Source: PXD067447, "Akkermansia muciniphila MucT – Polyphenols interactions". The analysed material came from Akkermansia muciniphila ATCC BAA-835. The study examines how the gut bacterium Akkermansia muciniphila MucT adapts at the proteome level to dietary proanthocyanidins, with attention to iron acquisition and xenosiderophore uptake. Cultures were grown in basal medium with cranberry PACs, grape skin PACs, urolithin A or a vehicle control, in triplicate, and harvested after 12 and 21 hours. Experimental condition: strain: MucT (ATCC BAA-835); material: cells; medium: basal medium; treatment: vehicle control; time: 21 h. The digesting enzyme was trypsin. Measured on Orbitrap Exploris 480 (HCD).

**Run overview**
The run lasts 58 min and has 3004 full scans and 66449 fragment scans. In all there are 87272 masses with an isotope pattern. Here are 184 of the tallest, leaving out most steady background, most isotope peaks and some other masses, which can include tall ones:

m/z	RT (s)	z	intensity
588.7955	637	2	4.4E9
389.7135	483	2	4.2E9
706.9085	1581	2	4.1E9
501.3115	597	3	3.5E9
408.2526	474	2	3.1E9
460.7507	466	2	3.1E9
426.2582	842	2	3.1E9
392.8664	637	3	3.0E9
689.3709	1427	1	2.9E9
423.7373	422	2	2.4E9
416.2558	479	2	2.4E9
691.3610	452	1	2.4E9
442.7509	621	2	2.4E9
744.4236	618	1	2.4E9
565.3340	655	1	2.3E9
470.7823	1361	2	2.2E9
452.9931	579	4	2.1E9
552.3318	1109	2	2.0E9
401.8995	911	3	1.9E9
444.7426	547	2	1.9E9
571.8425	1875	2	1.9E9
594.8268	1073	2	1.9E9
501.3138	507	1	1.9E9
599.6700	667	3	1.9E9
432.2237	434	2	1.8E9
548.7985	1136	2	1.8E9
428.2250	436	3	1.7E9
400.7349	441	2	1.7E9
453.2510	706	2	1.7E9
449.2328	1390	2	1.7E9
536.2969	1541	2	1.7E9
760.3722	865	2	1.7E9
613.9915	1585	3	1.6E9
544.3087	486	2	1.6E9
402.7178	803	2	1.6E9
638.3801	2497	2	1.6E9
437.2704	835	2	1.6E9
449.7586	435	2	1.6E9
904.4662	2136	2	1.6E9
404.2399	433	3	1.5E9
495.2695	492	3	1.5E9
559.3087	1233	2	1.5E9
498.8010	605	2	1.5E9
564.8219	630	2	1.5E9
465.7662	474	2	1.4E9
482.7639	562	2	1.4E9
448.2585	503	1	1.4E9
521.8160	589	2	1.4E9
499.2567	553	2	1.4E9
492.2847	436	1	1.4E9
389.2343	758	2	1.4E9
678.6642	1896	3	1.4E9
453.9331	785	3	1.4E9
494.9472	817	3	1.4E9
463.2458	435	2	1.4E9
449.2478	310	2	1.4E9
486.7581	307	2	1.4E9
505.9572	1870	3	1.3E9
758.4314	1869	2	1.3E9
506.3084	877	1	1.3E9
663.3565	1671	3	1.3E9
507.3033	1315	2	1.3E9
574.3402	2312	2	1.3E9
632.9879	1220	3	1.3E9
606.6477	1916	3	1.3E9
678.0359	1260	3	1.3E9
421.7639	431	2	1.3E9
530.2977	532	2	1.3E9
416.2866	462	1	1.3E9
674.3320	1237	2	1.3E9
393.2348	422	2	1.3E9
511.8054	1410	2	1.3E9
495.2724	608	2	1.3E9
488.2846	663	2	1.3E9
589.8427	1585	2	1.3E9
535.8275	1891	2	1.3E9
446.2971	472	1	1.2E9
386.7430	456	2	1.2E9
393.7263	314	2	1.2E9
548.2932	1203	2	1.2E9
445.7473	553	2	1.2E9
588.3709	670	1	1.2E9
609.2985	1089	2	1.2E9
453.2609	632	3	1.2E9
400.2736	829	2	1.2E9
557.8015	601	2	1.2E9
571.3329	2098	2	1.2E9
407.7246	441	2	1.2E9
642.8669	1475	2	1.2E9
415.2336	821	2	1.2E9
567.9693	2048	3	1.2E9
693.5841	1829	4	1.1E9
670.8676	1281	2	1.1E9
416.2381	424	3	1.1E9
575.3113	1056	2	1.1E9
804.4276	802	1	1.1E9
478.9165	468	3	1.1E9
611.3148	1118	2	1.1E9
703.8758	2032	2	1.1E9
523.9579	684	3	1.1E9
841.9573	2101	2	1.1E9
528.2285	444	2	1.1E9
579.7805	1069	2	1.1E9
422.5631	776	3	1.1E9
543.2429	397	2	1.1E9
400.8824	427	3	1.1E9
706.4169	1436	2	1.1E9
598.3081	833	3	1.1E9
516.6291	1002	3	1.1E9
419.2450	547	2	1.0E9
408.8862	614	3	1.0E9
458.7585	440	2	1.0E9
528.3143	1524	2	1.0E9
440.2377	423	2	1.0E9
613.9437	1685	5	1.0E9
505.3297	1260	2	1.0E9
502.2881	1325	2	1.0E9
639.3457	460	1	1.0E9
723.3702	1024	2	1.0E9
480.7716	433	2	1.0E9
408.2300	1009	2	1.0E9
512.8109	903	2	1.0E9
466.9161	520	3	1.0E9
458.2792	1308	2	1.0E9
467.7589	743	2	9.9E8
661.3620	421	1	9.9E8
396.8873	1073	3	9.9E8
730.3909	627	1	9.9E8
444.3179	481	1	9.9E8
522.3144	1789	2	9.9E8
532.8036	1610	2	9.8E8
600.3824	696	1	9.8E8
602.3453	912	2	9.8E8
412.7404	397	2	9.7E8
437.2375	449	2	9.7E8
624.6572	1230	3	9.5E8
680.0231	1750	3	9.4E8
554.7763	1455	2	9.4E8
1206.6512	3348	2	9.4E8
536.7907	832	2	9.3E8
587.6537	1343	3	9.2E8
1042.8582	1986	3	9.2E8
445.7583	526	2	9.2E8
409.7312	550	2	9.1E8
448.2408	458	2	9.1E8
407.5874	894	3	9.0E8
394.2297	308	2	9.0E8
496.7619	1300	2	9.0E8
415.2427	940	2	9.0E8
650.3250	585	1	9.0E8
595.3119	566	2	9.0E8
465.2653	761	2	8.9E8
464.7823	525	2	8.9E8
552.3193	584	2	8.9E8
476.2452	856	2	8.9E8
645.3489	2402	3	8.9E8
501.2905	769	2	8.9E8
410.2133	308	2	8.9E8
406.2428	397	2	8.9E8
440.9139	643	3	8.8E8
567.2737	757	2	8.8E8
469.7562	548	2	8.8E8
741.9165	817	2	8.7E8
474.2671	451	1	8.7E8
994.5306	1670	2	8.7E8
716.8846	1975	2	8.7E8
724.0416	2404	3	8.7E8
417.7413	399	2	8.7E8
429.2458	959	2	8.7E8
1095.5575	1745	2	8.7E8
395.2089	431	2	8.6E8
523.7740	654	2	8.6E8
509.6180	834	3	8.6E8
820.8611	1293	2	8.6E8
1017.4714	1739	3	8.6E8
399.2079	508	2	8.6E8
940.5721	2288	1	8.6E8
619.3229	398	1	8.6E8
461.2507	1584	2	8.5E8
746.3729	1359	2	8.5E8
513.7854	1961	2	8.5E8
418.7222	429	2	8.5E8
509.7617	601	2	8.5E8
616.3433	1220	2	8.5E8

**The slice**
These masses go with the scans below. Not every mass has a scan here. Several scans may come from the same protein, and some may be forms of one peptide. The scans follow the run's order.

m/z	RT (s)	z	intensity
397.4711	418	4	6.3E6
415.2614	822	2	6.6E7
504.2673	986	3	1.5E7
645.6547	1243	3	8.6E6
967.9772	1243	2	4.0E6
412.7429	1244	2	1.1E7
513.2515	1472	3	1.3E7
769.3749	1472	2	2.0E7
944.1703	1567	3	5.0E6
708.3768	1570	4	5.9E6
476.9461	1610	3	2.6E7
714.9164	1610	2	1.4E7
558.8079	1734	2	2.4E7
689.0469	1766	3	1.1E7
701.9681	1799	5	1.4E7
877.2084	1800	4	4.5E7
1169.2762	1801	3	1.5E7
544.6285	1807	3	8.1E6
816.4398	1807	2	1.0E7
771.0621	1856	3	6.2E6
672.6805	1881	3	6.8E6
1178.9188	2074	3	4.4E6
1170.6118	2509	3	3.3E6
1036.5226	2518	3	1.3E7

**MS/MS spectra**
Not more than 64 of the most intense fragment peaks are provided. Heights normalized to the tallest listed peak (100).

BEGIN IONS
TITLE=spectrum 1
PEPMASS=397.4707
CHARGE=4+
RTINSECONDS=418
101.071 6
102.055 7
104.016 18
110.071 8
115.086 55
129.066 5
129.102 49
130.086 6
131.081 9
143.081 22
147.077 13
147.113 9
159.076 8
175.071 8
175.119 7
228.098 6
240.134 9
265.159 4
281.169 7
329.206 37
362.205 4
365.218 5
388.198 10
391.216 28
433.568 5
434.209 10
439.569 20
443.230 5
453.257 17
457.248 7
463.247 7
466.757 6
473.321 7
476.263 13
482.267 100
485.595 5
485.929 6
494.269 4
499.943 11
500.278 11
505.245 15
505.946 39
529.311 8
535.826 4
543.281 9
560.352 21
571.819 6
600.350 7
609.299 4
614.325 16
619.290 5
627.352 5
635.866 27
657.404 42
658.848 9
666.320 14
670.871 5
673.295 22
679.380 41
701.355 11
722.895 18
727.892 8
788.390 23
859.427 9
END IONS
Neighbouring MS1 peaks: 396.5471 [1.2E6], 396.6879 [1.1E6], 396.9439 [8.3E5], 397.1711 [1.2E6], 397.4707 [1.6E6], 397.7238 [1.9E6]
Annotation:
102.055 → imm E
115.086 → a2
129.102 → y1-H2O
130.086 → y1-NH3
131.081 → int AS-CO
143.081 → b2
147.077 → int SS-CO
147.113 → y1
159.076 → int AS
175.071 → int SS
329.206 → y6^2
453.257 → y12^3
473.321 → y4
482.267 → y13^3
505.946 → y14^3
535.826 → y9^2
560.352 → y5
600.350 → y10^2
627.352 → y11-NH3^2
635.866 → y11^2
657.404 → y6
670.871 → y12-NH3^2
679.380 → y12^2
722.895 → y13^2
Top hit: AASSAEREKPSAVRK [99%]

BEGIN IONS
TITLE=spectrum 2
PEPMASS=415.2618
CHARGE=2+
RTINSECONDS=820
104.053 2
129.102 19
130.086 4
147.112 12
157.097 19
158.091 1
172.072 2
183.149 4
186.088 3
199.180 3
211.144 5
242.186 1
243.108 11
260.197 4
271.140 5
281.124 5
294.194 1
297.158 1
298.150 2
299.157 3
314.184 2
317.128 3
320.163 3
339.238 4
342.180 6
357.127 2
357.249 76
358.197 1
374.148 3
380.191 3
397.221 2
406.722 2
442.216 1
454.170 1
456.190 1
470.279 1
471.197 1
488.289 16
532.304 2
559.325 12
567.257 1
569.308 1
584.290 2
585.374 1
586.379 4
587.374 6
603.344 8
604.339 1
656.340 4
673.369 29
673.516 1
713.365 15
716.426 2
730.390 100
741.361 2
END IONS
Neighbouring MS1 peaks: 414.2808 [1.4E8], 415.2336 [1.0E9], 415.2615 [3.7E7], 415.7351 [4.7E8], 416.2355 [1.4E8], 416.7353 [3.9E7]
Annotation:
129.102 → y1-H2O
130.086 → y1-NH3
147.112 → y1
199.180 → a2
242.186 → y2-H2O
260.197 → y2
532.304 → y5
603.344 → y6
716.426 → y7
Top hit: LLASQGIK [90%]
Further peaks fit a co-eluting peptide: VGNAMPLK [z=2] - b2 157.097, b3 271.140, y3 357.249, y4 488.289, y5 559.325, y6 673.369, y7 730.390

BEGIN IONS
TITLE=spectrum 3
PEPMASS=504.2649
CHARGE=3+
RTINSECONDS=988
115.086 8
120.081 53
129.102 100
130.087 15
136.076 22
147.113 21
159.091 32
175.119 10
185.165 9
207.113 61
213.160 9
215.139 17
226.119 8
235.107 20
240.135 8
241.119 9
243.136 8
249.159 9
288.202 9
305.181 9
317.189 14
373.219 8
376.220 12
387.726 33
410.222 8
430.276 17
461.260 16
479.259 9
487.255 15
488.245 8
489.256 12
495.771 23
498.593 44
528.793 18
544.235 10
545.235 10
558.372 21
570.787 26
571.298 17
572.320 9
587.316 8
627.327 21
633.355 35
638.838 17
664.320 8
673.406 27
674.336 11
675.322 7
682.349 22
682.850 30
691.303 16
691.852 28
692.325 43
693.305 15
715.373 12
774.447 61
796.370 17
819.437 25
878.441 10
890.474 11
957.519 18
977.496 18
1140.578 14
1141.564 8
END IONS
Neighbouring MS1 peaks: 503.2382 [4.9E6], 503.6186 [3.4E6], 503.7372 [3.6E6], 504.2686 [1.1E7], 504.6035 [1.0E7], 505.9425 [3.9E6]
Annotation:
129.102 → y1-H2O
130.087 → y1-NH3
136.076 → imm Y
147.113 → y1
159.091 → imm W
240.135 → b2-H2O
241.119 → b2-NH3
305.181 → y3
376.220 → y4
410.222 → y7^2
487.255 → y5-H2O
489.256 → y9^2
498.593 → p-NH3^3
570.787 → y10^2
627.327 → y11^2
633.355 → y6
674.336 → b12-NH3^2
682.850 → b12^2
691.852 → y12^2
819.437 → y7
878.441 → b7
890.474 → y8
977.496 → y9
1140.578 → y10
Top hit: KEIYSAWKEASAK [90%]
Further peaks fit a co-eluting peptide: FSGYVGGKQVDTPR [z=3] - y1 175.119, b2 235.107, y3 373.219, y4 488.245, y5 587.316, y6 715.373

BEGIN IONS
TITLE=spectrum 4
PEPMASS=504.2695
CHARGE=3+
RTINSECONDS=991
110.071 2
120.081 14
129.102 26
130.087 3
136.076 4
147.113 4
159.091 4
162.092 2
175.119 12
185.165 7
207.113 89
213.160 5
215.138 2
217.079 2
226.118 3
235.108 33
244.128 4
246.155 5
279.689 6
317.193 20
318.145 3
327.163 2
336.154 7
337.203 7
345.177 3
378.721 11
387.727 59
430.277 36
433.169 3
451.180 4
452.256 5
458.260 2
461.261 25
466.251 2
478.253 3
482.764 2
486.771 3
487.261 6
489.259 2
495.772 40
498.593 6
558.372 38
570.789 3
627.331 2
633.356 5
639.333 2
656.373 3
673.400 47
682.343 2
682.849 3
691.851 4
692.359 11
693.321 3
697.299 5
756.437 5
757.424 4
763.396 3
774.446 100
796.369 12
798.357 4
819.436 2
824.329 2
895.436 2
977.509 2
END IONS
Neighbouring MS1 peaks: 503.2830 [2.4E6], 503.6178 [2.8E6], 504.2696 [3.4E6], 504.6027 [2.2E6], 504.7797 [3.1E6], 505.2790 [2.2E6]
Same precursor as scan 3 and at about the same time. The peaks in common include scan 3's y1, y6, y7, y9, y9^2, y10^2, y11^2 and y12^2.
Annotation:
129.102 → y1-H2O
130.087 → y1-NH3
136.076 → imm Y
147.113 → y1
159.091 → imm W
244.128 → y5-H2O^2
489.259 → y9^2
498.593 → p-NH3^3
570.789 → y10^2
627.331 → y11^2
633.356 → y6
682.849 → b12^2
691.851 → y12^2
692.359 → b6
819.436 → y7
977.509 → y9
Top hit: KEIYSAWKEASAK [90%]

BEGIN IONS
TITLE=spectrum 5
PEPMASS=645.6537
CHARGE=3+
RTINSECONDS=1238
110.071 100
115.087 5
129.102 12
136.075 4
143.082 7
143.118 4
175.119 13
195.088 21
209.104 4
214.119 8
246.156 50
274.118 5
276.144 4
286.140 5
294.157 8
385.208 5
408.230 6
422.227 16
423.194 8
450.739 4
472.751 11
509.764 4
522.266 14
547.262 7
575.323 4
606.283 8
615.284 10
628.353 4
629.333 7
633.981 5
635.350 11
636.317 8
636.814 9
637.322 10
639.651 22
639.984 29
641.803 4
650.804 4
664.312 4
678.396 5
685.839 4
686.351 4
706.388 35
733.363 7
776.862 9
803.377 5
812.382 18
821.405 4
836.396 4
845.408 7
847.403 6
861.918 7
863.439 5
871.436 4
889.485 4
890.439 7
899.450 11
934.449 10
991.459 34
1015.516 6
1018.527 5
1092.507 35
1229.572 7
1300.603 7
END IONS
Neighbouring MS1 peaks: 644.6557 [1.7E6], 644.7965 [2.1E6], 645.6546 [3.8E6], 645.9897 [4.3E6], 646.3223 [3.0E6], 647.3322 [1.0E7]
Annotation:
110.071 → imm H
175.119 → y1
195.088 → b2
209.104 → int AH
246.156 → y2
276.144 → b3-H2O
286.140 → int GVE
294.157 → b3
385.208 → int GVEV
422.227 → b8^2
423.194 → b4
472.751 → b9^2
522.266 → b5
547.262 → y4
606.283 → y11-H2O^2
615.284 → y11^2
635.350 → b6
639.651 → p-H2O^3
639.984 → p-NH3^3
641.803 → y12-H2O^2
650.804 → y12^2
678.396 → a7
685.839 → b14-H2O^2
706.388 → b7
733.363 → y6
821.405 → y15^2
836.396 → b16-H2O^2
845.408 → b16^2
847.403 → y7
890.439 → y17-H2O^2
899.450 → y17^2
991.459 → y9
1092.507 → y10
1229.572 → y11
1300.603 → y12
Top hit: HGVEVIAHTGSNSVWDAR [99%]

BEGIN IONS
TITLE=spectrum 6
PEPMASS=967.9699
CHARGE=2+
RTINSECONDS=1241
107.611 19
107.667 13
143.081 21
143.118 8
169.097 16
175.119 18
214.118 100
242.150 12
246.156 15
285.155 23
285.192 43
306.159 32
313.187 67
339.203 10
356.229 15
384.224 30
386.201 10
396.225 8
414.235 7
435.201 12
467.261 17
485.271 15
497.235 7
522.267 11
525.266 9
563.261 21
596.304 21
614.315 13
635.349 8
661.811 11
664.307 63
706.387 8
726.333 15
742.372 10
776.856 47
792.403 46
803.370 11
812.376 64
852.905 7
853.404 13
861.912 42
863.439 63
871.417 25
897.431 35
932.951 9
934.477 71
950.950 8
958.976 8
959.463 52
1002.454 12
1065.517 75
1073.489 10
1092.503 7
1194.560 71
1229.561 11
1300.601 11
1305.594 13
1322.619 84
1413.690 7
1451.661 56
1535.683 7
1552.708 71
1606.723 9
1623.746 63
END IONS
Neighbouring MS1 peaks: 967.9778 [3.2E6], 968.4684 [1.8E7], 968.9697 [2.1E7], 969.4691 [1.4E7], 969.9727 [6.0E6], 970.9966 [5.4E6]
The same neutral mass as scan 5, at another charge and at about the same time. Shared peaks include that scan's b5, b6, b7, y1, y2, y10, y11 and y12.
Annotation:
175.119 → y1
246.156 → y2
522.267 → b5
635.349 → b6
706.387 → b7
958.976 → p-H2O^2
959.463 → p-NH3^2
1092.503 → y10
1229.561 → y11
1300.601 → y12
1413.690 → y13
Top hit: HGVEVIAHTGSNSVWDAR [90%]

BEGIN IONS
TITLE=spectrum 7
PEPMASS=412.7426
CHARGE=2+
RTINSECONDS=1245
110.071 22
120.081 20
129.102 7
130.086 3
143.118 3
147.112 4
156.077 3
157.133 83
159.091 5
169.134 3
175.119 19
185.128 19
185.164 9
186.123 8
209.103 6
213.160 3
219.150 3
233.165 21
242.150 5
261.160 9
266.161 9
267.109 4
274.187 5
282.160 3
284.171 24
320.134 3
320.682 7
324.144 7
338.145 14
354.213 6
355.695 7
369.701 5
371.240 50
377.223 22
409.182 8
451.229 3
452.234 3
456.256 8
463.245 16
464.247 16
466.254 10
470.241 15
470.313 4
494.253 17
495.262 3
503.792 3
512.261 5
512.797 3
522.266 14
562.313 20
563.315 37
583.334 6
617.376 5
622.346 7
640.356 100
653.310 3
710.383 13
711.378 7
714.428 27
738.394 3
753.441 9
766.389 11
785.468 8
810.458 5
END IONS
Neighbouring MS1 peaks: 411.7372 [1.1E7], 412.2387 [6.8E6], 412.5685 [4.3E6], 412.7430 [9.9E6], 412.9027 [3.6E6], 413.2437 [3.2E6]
Annotation:
110.071 → imm H
129.102 → y1-H2O
130.086 → y1-NH3
147.112 → y1
157.133 → a2
159.091 → imm W
185.128 → b2
242.150 → b3
266.161 → y2-H2O
284.171 → y2
320.682 → y5^2
377.223 → y6^2
494.253 → int GLWH
583.334 → y4
640.356 → y5
753.441 → y6
Top hit: ALGLWHK [98%]
Further peaks fit a co-eluting peptide: IAEHAPFVPVR [z=3] - y1 175.119, y2 274.187, y3 371.240, b4 451.229, b5 522.266, y5 617.376, y6 714.428, b7 766.389, y7 785.468

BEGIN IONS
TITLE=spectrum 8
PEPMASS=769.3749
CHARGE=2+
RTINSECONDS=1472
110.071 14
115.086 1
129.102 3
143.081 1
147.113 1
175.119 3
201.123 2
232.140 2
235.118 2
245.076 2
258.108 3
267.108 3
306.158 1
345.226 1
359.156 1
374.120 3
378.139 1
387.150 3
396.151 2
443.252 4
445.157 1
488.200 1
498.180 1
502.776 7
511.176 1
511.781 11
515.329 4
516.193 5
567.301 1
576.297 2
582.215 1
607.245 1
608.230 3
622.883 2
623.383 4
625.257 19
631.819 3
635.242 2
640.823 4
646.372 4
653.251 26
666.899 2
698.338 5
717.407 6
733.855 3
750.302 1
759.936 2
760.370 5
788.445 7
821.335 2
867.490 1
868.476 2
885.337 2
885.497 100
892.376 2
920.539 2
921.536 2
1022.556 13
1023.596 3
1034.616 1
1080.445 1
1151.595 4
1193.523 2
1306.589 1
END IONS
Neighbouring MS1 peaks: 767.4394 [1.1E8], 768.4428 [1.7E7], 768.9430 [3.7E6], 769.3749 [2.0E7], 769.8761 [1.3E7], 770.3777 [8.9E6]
Annotation:
110.071 → imm H
115.086 → a2
143.081 → b2
175.119 → y1
232.140 → y2
235.118 → int HP
245.076 → int DE
258.108 → b3
267.108 → int EH
306.158 → int HPA
345.226 → y3
359.156 → a4
374.120 → int DEE
378.139 → int EEH-H2O
387.150 → b4
396.151 → int EEH
443.252 → y9^2
445.157 → int ADEE
488.200 → a5
498.180 → b5-H2O
511.176 → int DEEH
511.781 → y10^2
515.329 → y5
516.193 → b5
567.301 → y11-H2O^2
576.297 → y11^2
625.257 → a6
631.819 → y12-H2O^2
635.242 → b6-H2O
640.823 → y12^2
646.372 → y6
653.251 → b6
698.338 → y13^2
717.407 → y7
733.855 → y14^2
750.302 → b7
760.370 → p-H2O^2
788.445 → y8
821.335 → b8
868.476 → y9-NH3
885.497 → y9
892.376 → b9
1022.556 → y10
1080.445 → b11
1151.595 → y11
1193.523 → b12
Top hit: AADEEHPAAMGLLGR [99%]

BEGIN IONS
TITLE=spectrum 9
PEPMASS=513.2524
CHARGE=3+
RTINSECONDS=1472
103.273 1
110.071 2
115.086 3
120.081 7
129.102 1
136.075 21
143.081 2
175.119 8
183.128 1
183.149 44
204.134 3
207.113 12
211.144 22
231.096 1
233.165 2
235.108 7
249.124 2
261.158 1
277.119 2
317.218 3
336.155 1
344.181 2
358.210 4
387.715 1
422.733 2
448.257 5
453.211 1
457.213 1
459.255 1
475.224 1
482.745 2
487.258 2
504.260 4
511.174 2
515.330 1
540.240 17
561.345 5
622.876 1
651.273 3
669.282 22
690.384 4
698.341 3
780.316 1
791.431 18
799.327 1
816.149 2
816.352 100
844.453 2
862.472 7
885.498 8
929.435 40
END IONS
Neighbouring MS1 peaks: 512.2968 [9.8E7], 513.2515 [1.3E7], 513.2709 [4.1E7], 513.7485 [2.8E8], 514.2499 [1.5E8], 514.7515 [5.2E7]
Same neutral mass as scan 8, at another charge and at about the same time. The peaks in common include that scan's b2, y1, y5, y9 and y13^2.
Annotation:
110.071 → imm H
115.086 → a2
143.081 → b2
175.119 → y1
515.330 → y5
698.341 → y13^2
885.498 → y9
Top hit: AADEEHPAAMGLLGR [90%]
Further peaks fit a co-eluting peptide: YATEIMLGK [z=2] - y2 204.134, b2 235.108, y3 317.218, b3 336.155, y4 448.257, y5 561.345, y6 690.384, y7 791.431, y8 862.472

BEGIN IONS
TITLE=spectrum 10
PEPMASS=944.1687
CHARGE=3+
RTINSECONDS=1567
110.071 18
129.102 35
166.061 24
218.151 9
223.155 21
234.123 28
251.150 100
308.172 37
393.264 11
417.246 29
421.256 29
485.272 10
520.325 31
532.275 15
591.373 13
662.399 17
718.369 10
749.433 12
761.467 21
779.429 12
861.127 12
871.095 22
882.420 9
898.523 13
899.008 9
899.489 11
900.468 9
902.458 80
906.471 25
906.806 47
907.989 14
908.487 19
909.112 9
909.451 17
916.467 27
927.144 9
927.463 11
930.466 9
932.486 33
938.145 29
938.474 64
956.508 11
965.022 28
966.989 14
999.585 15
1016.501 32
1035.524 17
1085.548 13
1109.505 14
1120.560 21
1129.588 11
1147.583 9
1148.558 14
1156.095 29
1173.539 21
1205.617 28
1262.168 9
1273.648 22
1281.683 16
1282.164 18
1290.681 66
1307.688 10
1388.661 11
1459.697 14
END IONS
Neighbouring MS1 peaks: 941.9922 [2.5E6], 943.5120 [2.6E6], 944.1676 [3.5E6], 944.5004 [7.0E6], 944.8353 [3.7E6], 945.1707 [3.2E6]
Annotation:
110.071 → imm H
129.102 → y1-H2O
218.151 → y2
223.155 → a2
251.150 → b2
308.172 → b3
393.264 → a4
417.246 → y4
421.256 → b4
520.325 → b5
532.275 → y5
591.373 → b6
662.399 → b7
718.369 → y7
761.467 → b8
779.429 → b15^2
898.523 → b9
899.008 → b18-H2O^2
899.489 → b18-NH3^2
902.458 → y9
906.471 → y27^3
906.806 → y27^3 M+1
907.989 → b18^2
908.487 → b18^2 M+1
916.467 → y18^2
938.145 → p-H2O^3
938.474 → p-NH3^3
956.508 → b19-NH3^2
965.022 → b19^2
966.989 → y19^2
999.585 → b10
1016.501 → y10
1035.524 → y20^2
1120.560 → y22^2
1129.588 → y11
1147.583 → y23-NH3^2
1156.095 → y23^2
1205.617 → y24^2
1262.168 → y25^2
1273.648 → y13
1281.683 → y26-H2O^2
1282.164 → y26-NH3^2
1290.681 → y26^2
1388.661 → y14
1459.697 → y15
Top hit: LHGLVAAVHTPFKADGSLNPSSVDAQAK [99%]

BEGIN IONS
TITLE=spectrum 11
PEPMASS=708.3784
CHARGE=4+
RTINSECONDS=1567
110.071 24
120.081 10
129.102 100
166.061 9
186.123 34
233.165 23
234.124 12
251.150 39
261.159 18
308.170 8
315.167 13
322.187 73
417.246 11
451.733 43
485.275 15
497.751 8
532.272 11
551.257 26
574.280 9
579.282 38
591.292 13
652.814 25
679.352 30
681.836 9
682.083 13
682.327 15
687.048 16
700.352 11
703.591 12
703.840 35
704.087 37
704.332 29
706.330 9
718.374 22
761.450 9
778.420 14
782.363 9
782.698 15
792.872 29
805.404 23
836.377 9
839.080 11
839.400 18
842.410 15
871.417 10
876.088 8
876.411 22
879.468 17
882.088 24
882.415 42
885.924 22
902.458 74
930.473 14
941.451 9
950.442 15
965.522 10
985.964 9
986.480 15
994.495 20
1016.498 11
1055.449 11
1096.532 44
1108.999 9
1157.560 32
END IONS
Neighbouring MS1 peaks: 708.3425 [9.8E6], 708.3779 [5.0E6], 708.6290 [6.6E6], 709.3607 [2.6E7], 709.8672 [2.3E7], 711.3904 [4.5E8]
The same neutral mass as scan 10, at another charge and at about the same time. Recurring here: scan 10's b2, b3, y4, y5, y7, y9 and y10.
Annotation:
110.071 → imm H
120.081 → imm F
129.102 → y1-H2O
251.150 → b2
308.170 → b3
315.167 → int KAD
417.246 → y4
451.733 → y9^2
532.272 → y5
718.374 → y7
805.404 → y8
902.458 → y9
1016.498 → y10
Top hit: LHGLVAAVHTPFKADGSLNPSSVDAQAK [90%]

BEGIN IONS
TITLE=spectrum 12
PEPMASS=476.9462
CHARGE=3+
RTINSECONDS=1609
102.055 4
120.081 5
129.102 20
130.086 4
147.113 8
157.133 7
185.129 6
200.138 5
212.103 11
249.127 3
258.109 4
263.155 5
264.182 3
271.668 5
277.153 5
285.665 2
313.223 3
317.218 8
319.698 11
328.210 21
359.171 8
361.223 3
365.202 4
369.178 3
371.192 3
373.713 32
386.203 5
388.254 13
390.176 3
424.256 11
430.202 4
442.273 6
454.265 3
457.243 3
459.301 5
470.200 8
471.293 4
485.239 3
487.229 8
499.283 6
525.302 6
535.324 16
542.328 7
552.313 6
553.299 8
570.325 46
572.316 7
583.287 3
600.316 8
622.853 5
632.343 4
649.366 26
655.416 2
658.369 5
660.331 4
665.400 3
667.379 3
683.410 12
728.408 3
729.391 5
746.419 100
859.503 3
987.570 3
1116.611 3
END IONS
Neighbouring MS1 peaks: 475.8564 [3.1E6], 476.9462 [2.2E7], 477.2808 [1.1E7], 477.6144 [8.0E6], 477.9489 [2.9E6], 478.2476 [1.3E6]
Annotation:
102.055 → imm E
120.081 → imm F
129.102 → y1-H2O
130.086 → y1-NH3
147.113 → y1
157.133 → a2
185.129 → b2
200.138 → int AK
212.103 → int PN
258.109 → int EQ
277.153 → b5-NH3^2
285.665 → b5^2
313.223 → b3
317.218 → y3
359.171 → int PNF
365.202 → y7-NH3^2
371.192 → int EQI
373.713 → y7^2
386.203 → int KEQ
388.254 → y4
390.176 → int NFAG
424.256 → b4-H2O
457.243 → int AKEQ
487.229 → int PNFAG
535.324 → y5
542.328 → a5
552.313 → b5-H2O
553.299 → b5-NH3
570.325 → b5
600.316 → int PNFAGI
622.853 → y11^2
632.343 → y6-NH3
649.366 → y6
655.416 → a6
658.369 → y12^2
665.400 → b6-H2O
683.410 → b6
729.391 → y7-NH3
746.419 → y7
859.503 → y8
987.570 → y9
1116.611 → y10
Top hit: LAKEQIPNFAGIK [99%]

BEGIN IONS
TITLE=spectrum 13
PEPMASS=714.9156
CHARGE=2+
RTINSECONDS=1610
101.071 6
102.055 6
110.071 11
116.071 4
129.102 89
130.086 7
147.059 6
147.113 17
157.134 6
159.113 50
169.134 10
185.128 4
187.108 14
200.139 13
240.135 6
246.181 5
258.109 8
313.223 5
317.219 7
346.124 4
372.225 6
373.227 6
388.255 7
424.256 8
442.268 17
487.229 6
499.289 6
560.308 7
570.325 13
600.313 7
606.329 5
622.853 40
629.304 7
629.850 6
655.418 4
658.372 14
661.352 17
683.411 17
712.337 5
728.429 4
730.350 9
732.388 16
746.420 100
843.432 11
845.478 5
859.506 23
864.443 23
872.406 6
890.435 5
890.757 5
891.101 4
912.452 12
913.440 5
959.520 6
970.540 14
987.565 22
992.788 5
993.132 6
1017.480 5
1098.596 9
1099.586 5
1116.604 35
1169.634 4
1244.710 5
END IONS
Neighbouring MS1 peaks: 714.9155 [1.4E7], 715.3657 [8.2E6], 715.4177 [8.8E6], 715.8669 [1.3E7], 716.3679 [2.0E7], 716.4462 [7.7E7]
Same neutral mass as scan 12, at another charge and at about the same time. Shared peaks include scan 12's y3, y4, y7, y8, y9, y10, y11^2 and y12^2.
Annotation:
101.071 → imm Q
102.055 → imm E
129.102 → y1-H2O
130.086 → y1-NH3
147.113 → y1
157.134 → a2
185.128 → b2
200.139 → int AK
258.109 → int EQ
313.223 → b3
317.219 → y3
388.255 → y4
424.256 → b4-H2O
442.268 → b4
487.229 → int PNFAG
499.289 → int KEQI
570.325 → b5
600.313 → int PNFAGI
622.853 → y11^2
655.418 → a6
658.372 → y12^2
683.411 → b6
746.420 → y7
859.506 → y8
970.540 → y9-NH3
987.565 → y9
1098.596 → y10-H2O
1099.586 → y10-NH3
1116.604 → y10
1169.634 → b11
1244.710 → y11
Top hit: LAKEQIPNFAGIK [99%]

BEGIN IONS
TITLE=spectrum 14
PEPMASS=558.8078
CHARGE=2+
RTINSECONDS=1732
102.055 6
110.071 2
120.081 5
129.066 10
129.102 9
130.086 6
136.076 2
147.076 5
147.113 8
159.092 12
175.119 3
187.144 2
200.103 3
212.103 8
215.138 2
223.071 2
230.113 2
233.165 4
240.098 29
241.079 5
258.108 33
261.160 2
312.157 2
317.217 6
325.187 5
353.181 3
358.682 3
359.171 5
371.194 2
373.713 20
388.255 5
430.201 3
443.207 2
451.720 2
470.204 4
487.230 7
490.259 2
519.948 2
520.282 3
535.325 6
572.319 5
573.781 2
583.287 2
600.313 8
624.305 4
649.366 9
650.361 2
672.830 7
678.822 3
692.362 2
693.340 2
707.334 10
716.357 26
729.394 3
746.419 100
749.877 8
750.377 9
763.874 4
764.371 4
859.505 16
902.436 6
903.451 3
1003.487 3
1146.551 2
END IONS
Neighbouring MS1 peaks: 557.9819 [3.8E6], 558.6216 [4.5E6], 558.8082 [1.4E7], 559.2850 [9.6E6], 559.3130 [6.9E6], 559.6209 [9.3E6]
Compared with scan 13, this peptide measures about 312.22 Da lighter. The peaks in common include that scan's y1, y3, y4, y7 and y8. Moved by the same mass: scan 13's b5 to 258.108 (b2 here), b6 to 371.194 (b3 here).
Annotation:
102.055 → a1
120.081 → imm F
129.066 → int AG
129.102 → y1-H2O
130.086 → y1-NH3
147.113 → y1
212.103 → int PN
230.113 → a2
240.098 → b2-H2O
241.079 → b2-NH3
258.108 → b2
317.217 → y3
325.187 → y6^2
353.181 → b3-H2O
359.171 → int PNF
371.194 → b3
373.713 → y7^2
388.255 → y4
487.230 → int PNFAG
535.325 → y5
600.313 → int PNFAGI
649.366 → y6
729.394 → y7-NH3
746.419 → y7
859.505 → y8
Top hit: EQIPNFAGIK [99%]

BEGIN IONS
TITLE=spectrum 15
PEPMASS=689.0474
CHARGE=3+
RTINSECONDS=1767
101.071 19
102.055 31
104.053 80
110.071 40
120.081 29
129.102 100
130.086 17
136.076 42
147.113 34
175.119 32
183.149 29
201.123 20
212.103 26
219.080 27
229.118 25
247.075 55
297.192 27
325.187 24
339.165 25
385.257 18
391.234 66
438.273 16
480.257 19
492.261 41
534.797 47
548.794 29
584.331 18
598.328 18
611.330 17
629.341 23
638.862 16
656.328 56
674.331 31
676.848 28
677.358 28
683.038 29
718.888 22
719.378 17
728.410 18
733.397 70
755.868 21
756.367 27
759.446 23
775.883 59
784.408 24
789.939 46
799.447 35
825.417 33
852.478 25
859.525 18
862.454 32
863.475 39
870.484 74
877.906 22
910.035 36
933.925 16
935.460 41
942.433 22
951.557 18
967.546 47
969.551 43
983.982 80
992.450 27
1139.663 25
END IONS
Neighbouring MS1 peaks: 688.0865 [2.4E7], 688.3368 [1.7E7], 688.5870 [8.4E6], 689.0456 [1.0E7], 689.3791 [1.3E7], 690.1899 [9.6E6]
Annotation:
104.053 → imm M
110.071 → imm H
120.081 → imm F
129.102 → y1-H2O
130.086 → y1-NH3
147.113 → y1
201.123 → int SL
219.080 → a2
247.075 → b2
391.234 → y3
548.794 → b10^2
598.328 → b11^2
611.330 → y5-H2O
629.341 → y5
638.862 → y12^2
683.038 → p-H2O^3
728.410 → y6
759.446 → y14^2
799.447 → y7
852.478 → y8-H2O
870.484 → y8
910.035 → y17^2
967.546 → y18^2
969.551 → y9
1139.663 → y11
Top hit: MDTSLKLHGLVAAVHTPFK [99%]

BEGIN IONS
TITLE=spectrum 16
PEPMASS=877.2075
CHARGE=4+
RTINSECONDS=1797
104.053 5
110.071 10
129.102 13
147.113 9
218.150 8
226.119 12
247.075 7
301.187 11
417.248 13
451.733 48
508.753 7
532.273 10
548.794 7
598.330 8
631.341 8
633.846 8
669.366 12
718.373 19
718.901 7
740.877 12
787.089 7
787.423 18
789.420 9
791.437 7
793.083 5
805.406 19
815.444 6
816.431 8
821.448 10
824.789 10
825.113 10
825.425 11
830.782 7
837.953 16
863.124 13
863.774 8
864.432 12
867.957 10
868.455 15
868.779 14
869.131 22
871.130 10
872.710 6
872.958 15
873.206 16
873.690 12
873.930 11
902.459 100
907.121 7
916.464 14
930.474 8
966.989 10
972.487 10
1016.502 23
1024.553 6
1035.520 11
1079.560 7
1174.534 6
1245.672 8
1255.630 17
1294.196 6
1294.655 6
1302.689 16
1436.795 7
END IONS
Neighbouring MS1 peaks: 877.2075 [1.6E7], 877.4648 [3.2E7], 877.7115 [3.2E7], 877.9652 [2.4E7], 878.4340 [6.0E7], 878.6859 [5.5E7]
Against scan 11, this peptide measures about 675.32 Da heavier. The peaks in common include scan 11's y4, y5, y7, y8, y9, y9^2 and y10.
Annotation:
104.053 → imm M
110.071 → imm H
129.102 → y1-H2O
147.113 → y1
218.150 → y2
247.075 → b2
417.248 → y4
451.733 → y9^2
508.753 → y10^2
532.273 → y5
548.794 → b10^2
598.330 → b11^2
631.341 → y6
633.846 → b12^2
669.366 → b13^2
718.373 → y7
718.901 → b14^2
787.423 → b15^2
789.420 → b7
793.083 → b23^3
805.406 → y8
830.782 → b24^3
837.953 → b16^2
872.710 → p-H2O^4
872.958 → p-NH3^4
873.206 → p-NH3^4 M+1
902.459 → y9
916.464 → y18^2
966.989 → y19^2
1016.502 → y10
1024.553 → y30^3
1035.520 → y20^2
1079.560 → b10-NH3
1245.672 → b24^2
1255.630 → y13-H2O
1302.689 → b25^2
1436.795 → b14
Top hit: MDTSLKLHGLVAAVHTPFKADGSLNPSSVDAQAK [99%]

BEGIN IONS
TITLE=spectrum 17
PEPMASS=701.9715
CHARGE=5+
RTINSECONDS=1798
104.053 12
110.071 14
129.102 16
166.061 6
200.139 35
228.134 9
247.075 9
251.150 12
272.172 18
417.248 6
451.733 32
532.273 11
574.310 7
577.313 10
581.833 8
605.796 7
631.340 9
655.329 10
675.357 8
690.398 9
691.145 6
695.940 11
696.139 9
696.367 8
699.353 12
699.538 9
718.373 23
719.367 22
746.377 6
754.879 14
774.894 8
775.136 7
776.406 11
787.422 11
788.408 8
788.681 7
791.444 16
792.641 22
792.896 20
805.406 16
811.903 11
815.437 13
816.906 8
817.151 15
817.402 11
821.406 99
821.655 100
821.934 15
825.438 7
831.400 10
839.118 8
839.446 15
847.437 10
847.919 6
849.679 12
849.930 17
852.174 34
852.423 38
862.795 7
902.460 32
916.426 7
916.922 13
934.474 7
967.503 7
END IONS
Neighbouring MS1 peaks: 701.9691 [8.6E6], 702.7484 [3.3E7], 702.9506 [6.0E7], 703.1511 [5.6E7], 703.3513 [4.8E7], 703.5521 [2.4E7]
The same neutral mass as scan 16, in a different charge state and at about the same time. Shared peaks include that scan's b15^2, y4, y5, y6, y7, y8, y9 and y9^2.
Annotation:
104.053 → imm M
110.071 → imm H
129.102 → y1-H2O
200.139 → y2-H2O
247.075 → b2
417.248 → y4
451.733 → y9^2
532.273 → y5
631.340 → y6
718.373 → y7
787.422 → b15^2
805.406 → y8
902.460 → y9
Top hit: MDTSLKLHGLVAAVHTPFKADGSLNPSSVDAQAK [60%]

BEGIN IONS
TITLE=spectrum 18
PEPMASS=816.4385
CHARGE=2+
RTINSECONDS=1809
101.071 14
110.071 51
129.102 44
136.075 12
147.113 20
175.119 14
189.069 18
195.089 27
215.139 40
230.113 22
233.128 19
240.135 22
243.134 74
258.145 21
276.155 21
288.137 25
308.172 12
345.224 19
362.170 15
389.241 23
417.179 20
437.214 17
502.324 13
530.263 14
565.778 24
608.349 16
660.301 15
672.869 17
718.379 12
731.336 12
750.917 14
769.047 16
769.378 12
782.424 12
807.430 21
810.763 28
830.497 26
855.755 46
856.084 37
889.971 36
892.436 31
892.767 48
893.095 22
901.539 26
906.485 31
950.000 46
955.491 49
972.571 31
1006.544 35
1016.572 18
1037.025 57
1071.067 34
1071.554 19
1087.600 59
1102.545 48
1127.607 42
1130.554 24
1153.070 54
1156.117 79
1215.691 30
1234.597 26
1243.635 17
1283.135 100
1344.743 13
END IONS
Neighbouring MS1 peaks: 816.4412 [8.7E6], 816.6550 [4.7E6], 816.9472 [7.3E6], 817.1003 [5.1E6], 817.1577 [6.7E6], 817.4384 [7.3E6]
Annotation:
129.102 → y1-H2O
147.113 → y1
189.069 → b2
230.113 → int AAS
258.145 → y2-H2O
276.155 → y2
288.137 → b3
389.241 → y3
417.179 → b4
502.324 → y4
530.263 → b11^2
565.778 → b12^2
608.349 → y12^2
660.301 → b6
672.869 → y13^2
731.336 → b7
750.917 → y15^2
807.430 → p-H2O^2
830.497 → y8
901.539 → y9
972.571 → y10
1087.600 → y11
1130.554 → b12
1215.691 → y12
1243.635 → b13
1344.743 → y13
Top hit: MGVEKDAASGLALLEK [99%]

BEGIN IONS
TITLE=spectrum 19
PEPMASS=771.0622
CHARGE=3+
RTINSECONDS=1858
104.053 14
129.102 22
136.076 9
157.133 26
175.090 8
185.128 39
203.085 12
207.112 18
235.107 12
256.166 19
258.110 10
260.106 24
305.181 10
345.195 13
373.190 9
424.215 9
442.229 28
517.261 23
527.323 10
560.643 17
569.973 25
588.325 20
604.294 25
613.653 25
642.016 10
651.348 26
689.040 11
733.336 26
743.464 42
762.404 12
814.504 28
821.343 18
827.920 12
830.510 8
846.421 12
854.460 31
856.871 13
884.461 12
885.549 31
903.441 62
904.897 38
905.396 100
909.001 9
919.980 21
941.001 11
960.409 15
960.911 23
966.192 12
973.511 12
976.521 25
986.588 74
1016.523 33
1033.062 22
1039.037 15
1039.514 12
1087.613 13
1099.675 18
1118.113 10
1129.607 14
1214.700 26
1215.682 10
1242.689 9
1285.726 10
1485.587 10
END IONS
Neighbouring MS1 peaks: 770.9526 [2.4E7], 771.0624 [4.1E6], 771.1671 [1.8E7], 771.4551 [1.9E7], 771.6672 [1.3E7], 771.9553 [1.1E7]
Relative to scan 18, the neutral mass is about 679.30 Da heavier. Shared peaks include that scan's y8, y11 and y12.
Annotation:
104.053 → imm M
129.102 → y1-H2O
136.076 → imm Y
207.112 → a2
235.107 → b2
743.464 → y7
830.510 → y8
909.001 → y18^2
973.511 → y19^2
1039.037 → y20^2
1087.613 → y11
1215.682 → y12
Top hit: AYMEGKMGVEKDAASGLALLEK [90%]

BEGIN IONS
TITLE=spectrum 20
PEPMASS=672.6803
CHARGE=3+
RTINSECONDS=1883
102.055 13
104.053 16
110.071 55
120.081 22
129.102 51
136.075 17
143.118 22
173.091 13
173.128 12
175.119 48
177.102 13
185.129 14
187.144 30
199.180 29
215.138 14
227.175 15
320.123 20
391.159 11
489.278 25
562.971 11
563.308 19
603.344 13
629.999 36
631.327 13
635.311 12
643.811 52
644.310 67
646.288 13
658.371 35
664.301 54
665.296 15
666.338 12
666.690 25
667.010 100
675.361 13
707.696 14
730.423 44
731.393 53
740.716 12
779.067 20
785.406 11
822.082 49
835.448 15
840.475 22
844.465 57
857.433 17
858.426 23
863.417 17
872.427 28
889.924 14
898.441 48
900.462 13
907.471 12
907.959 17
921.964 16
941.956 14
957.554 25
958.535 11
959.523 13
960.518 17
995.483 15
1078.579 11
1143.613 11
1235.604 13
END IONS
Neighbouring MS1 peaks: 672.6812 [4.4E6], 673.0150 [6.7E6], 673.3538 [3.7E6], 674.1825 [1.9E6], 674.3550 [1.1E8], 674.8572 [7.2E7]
Annotation:
102.055 → a1
173.091 → a2
175.119 → y1
489.278 → y5
562.971 → y15^3
563.308 → y15^3 M+1
643.811 → b10^2
644.310 → b10^2 M+1
667.010 → p-NH3^3
730.423 → y8
835.448 → y15-NH3^2
863.417 → b16-NH3^2
958.535 → y10
Top hit: EAETWRERLDAAVAGSVR [60%]

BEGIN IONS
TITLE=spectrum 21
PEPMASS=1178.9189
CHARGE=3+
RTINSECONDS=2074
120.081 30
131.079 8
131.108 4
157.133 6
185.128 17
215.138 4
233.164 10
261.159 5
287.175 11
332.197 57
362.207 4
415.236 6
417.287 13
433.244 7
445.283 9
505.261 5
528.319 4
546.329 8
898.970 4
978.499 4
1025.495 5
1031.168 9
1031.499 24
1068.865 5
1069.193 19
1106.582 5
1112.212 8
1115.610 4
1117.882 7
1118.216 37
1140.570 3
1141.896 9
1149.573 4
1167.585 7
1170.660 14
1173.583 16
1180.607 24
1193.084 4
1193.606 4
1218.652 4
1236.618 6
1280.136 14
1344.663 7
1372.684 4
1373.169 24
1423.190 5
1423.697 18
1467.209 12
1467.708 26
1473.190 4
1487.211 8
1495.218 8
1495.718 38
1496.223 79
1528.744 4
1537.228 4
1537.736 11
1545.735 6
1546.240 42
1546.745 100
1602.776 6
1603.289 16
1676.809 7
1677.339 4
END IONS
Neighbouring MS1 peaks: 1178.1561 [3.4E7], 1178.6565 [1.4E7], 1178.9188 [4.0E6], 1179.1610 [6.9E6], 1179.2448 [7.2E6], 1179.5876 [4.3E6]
Annotation:
120.081 → imm F
157.133 → a2
185.128 → b2
287.175 → y3-H2O
332.197 → b3
362.207 → int FIT
417.287 → a4
433.244 → int AFIT
445.283 → b4
505.261 → y5
528.319 → b5-H2O
546.329 → b5
1140.570 → y10
1236.618 → y11-NH3
1423.190 → y25^2
1495.218 → y27^2
1537.228 → y28-NH3^2
1537.736 → y28-NH3^2 M+1
1545.735 → y28^2
Top hit: LAFITGSTGESSSMQLEERKEIYSAWKEASAK [90%]

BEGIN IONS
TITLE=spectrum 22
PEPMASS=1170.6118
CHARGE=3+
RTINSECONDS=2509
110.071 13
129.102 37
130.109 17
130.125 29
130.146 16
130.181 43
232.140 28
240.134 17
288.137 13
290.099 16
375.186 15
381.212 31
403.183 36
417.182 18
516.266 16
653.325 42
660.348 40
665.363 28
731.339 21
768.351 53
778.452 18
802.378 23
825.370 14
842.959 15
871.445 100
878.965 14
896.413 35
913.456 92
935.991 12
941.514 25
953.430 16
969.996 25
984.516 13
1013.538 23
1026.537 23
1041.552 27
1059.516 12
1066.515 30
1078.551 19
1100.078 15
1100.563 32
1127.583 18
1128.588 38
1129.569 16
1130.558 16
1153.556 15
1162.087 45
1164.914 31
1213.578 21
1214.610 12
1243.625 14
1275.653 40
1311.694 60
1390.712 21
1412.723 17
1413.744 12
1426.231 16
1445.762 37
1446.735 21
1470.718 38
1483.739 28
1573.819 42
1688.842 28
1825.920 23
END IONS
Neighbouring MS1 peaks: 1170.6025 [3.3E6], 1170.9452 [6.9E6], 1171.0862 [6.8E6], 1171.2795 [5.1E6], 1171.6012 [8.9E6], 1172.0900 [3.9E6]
Against scan 18, the neutral mass is about 1877.95 Da heavier. Recurring here: scan 18's b3, b4, b7, b12 and b13.
Annotation:
129.102 → y1-H2O
288.137 → b3
381.212 → y3
417.182 → b4
665.363 → y6
731.339 → b7
778.452 → y7
802.378 → b8
842.959 → b17^2
913.456 → y18^2
941.514 → y8
1059.516 → b11
1100.078 → b23^2
1130.558 → b12
1164.914 → p-NH3^3
1243.625 → b13
1311.694 → y12
1412.723 → y13
1825.920 → y18
Top hit: MGVEKDAASGLALLEKAANGGNTPSSVYLGNIYAK [90%]
Further peaks fit a co-eluting peptide: SSDIIHDGAGLFSGLPNPMTVGR [z=2] - y2 232.140, b3 290.099, b4 403.183, b5 516.266, b6 653.325, y6 660.348, b7 768.351, b8 825.370, y8 871.445, b9 896.413, b10 953.430, y10 1041.552, b11 1066.515, y11 1128.588, y12 1275.653, y14 1445.762, b15 1470.718, y16 1573.819, y17 1688.842

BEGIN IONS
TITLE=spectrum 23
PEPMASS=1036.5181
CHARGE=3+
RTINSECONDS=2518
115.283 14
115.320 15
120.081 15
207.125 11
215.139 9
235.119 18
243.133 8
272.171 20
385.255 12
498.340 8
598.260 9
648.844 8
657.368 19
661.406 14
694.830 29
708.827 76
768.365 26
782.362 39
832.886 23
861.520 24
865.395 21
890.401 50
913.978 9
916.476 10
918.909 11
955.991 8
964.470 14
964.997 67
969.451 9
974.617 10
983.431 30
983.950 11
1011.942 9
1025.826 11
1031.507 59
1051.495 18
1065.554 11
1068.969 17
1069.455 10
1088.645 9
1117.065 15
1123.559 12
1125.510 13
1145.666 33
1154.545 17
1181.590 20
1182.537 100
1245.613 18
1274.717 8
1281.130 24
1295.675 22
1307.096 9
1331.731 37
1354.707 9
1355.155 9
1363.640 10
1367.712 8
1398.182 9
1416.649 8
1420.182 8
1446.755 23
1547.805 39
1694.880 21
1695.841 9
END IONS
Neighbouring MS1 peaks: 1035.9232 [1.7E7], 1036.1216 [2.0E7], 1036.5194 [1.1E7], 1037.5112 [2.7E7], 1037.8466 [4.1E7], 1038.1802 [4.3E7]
Annotation:
120.081 → imm F
215.139 → a2
243.133 → b2
657.368 → y6
1181.590 → y10-NH3
1295.675 → y11
Top hit: ELASFAQECGFVATSSLAPSYYKPGTVQR [60%]
Further peaks fit a co-eluting peptide: FGGFGRQDVSMPHFTDGEGNLSLYLLPR [z=3] - y2 272.171, y3 385.255, y4 498.340, y5 661.406, y7 861.520, b8 865.395, b9 964.470, b10 1051.495, y9 1088.645, y10 1145.666, b11 1182.537, y11 1274.717, y12 1331.731, b13 1416.649, y13 1446.755, y14 1547.805, y15 1694.880

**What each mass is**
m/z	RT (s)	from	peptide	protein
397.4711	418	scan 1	AASSAEREKPSAVRK	Sel1 domain protein repeat-containing protein (B2UMB9)
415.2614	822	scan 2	LLASQGIK	Dihydrodipicolinate synthetase (B2UNP3)
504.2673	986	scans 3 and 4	KEIYSAWKEASAK	Dihydrodipicolinate synthetase (B2UNP3)
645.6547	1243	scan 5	HGVEVIAHTGSNSVWDAR	Dihydrodipicolinate synthetase (B2UNP3)
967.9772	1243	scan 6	HGVEVIAHTGSNSVWDAR	Dihydrodipicolinate synthetase (B2UNP3)
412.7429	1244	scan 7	ALGLWHK	Sel1 domain protein repeat-containing protein (B2UMB9)
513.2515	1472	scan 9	AADEEHPAAMGLLGR	Sel1 domain protein repeat-containing protein (B2UMB9)
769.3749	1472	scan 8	AADEEHPAAMGLLGR	Sel1 domain protein repeat-containing protein (B2UMB9)
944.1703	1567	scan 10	LHGLVAAVHTPFKADGSLNPSSVDAQAK	Dihydrodipicolinate synthetase (B2UNP3)
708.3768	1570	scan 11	LHGLVAAVHTPFKADGSLNPSSVDAQAK	Dihydrodipicolinate synthetase (B2UNP3)
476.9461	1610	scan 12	LAKEQIPNFAGIK	Dihydrodipicolinate synthetase (B2UNP3)
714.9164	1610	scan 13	LAKEQIPNFAGIK	Dihydrodipicolinate synthetase (B2UNP3)
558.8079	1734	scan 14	EQIPNFAGIK	Dihydrodipicolinate synthetase (B2UNP3)
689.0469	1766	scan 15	MDTSLKLHGLVAAVHTPFK	Dihydrodipicolinate synthetase (B2UNP3)
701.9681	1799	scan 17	MDTSLKLHGLVAAVHTPFKADGSLNPSSVDAQAK (uncertain)	Dihydrodipicolinate synthetase (B2UNP3), if the peptide is right
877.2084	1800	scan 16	MDTSLKLHGLVAAVHTPFKADGSLNPSSVDAQAK	Dihydrodipicolinate synthetase (B2UNP3)
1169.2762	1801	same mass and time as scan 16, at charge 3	MDTSLKLHGLVAAVHTPFKADGSLNPSSVDAQAK	Dihydrodipicolinate synthetase (B2UNP3)
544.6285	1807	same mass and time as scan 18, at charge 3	MGVEKDAASGLALLEK	Sel1 domain protein repeat-containing protein (B2UMB9)
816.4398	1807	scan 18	MGVEKDAASGLALLEK	Sel1 domain protein repeat-containing protein (B2UMB9)
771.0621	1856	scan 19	AYMEGKMGVEKDAASGLALLEK	Sel1 domain protein repeat-containing protein (B2UMB9)
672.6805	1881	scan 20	EAETWRERLDAAVAGSVR (uncertain)	Sel1 domain protein repeat-containing protein (B2UMB9), if the peptide is right
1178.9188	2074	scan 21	LAFITGSTGESSSMQLEERKEIYSAWKEASAK	Dihydrodipicolinate synthetase (B2UNP3)
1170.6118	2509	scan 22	MGVEKDAASGLALLEKAANGGNTPSSVYLGNIYAK	Sel1 domain protein repeat-containing protein (B2UMB9)
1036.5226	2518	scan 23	ELASFAQECGFVATSSLAPSYYKPGTVQR (uncertain)	Dihydrodipicolinate synthetase (B2UNP3), if the peptide is right

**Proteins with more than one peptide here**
- Scans 1, 7, 8, 9, 18, 19 and 22: 6 peptides of Sel1 domain protein repeat-containing protein (Amuc_0225, B2UMB9). These scans cover residues 36-50 and 177-239 of its 347 residues. Scan 20 may belong here too.
- Scans 2, 3, 4, 5, 6, 10, 11, 12, 13, 14, 15, 16 and 21: 9 peptides of Dihydrodipicolinate synthetase (Amuc_1946, B2UNP3). These scans cover residues 1-92 and 159-171 of its 305 residues. Scans 17 and 23 may belong here too.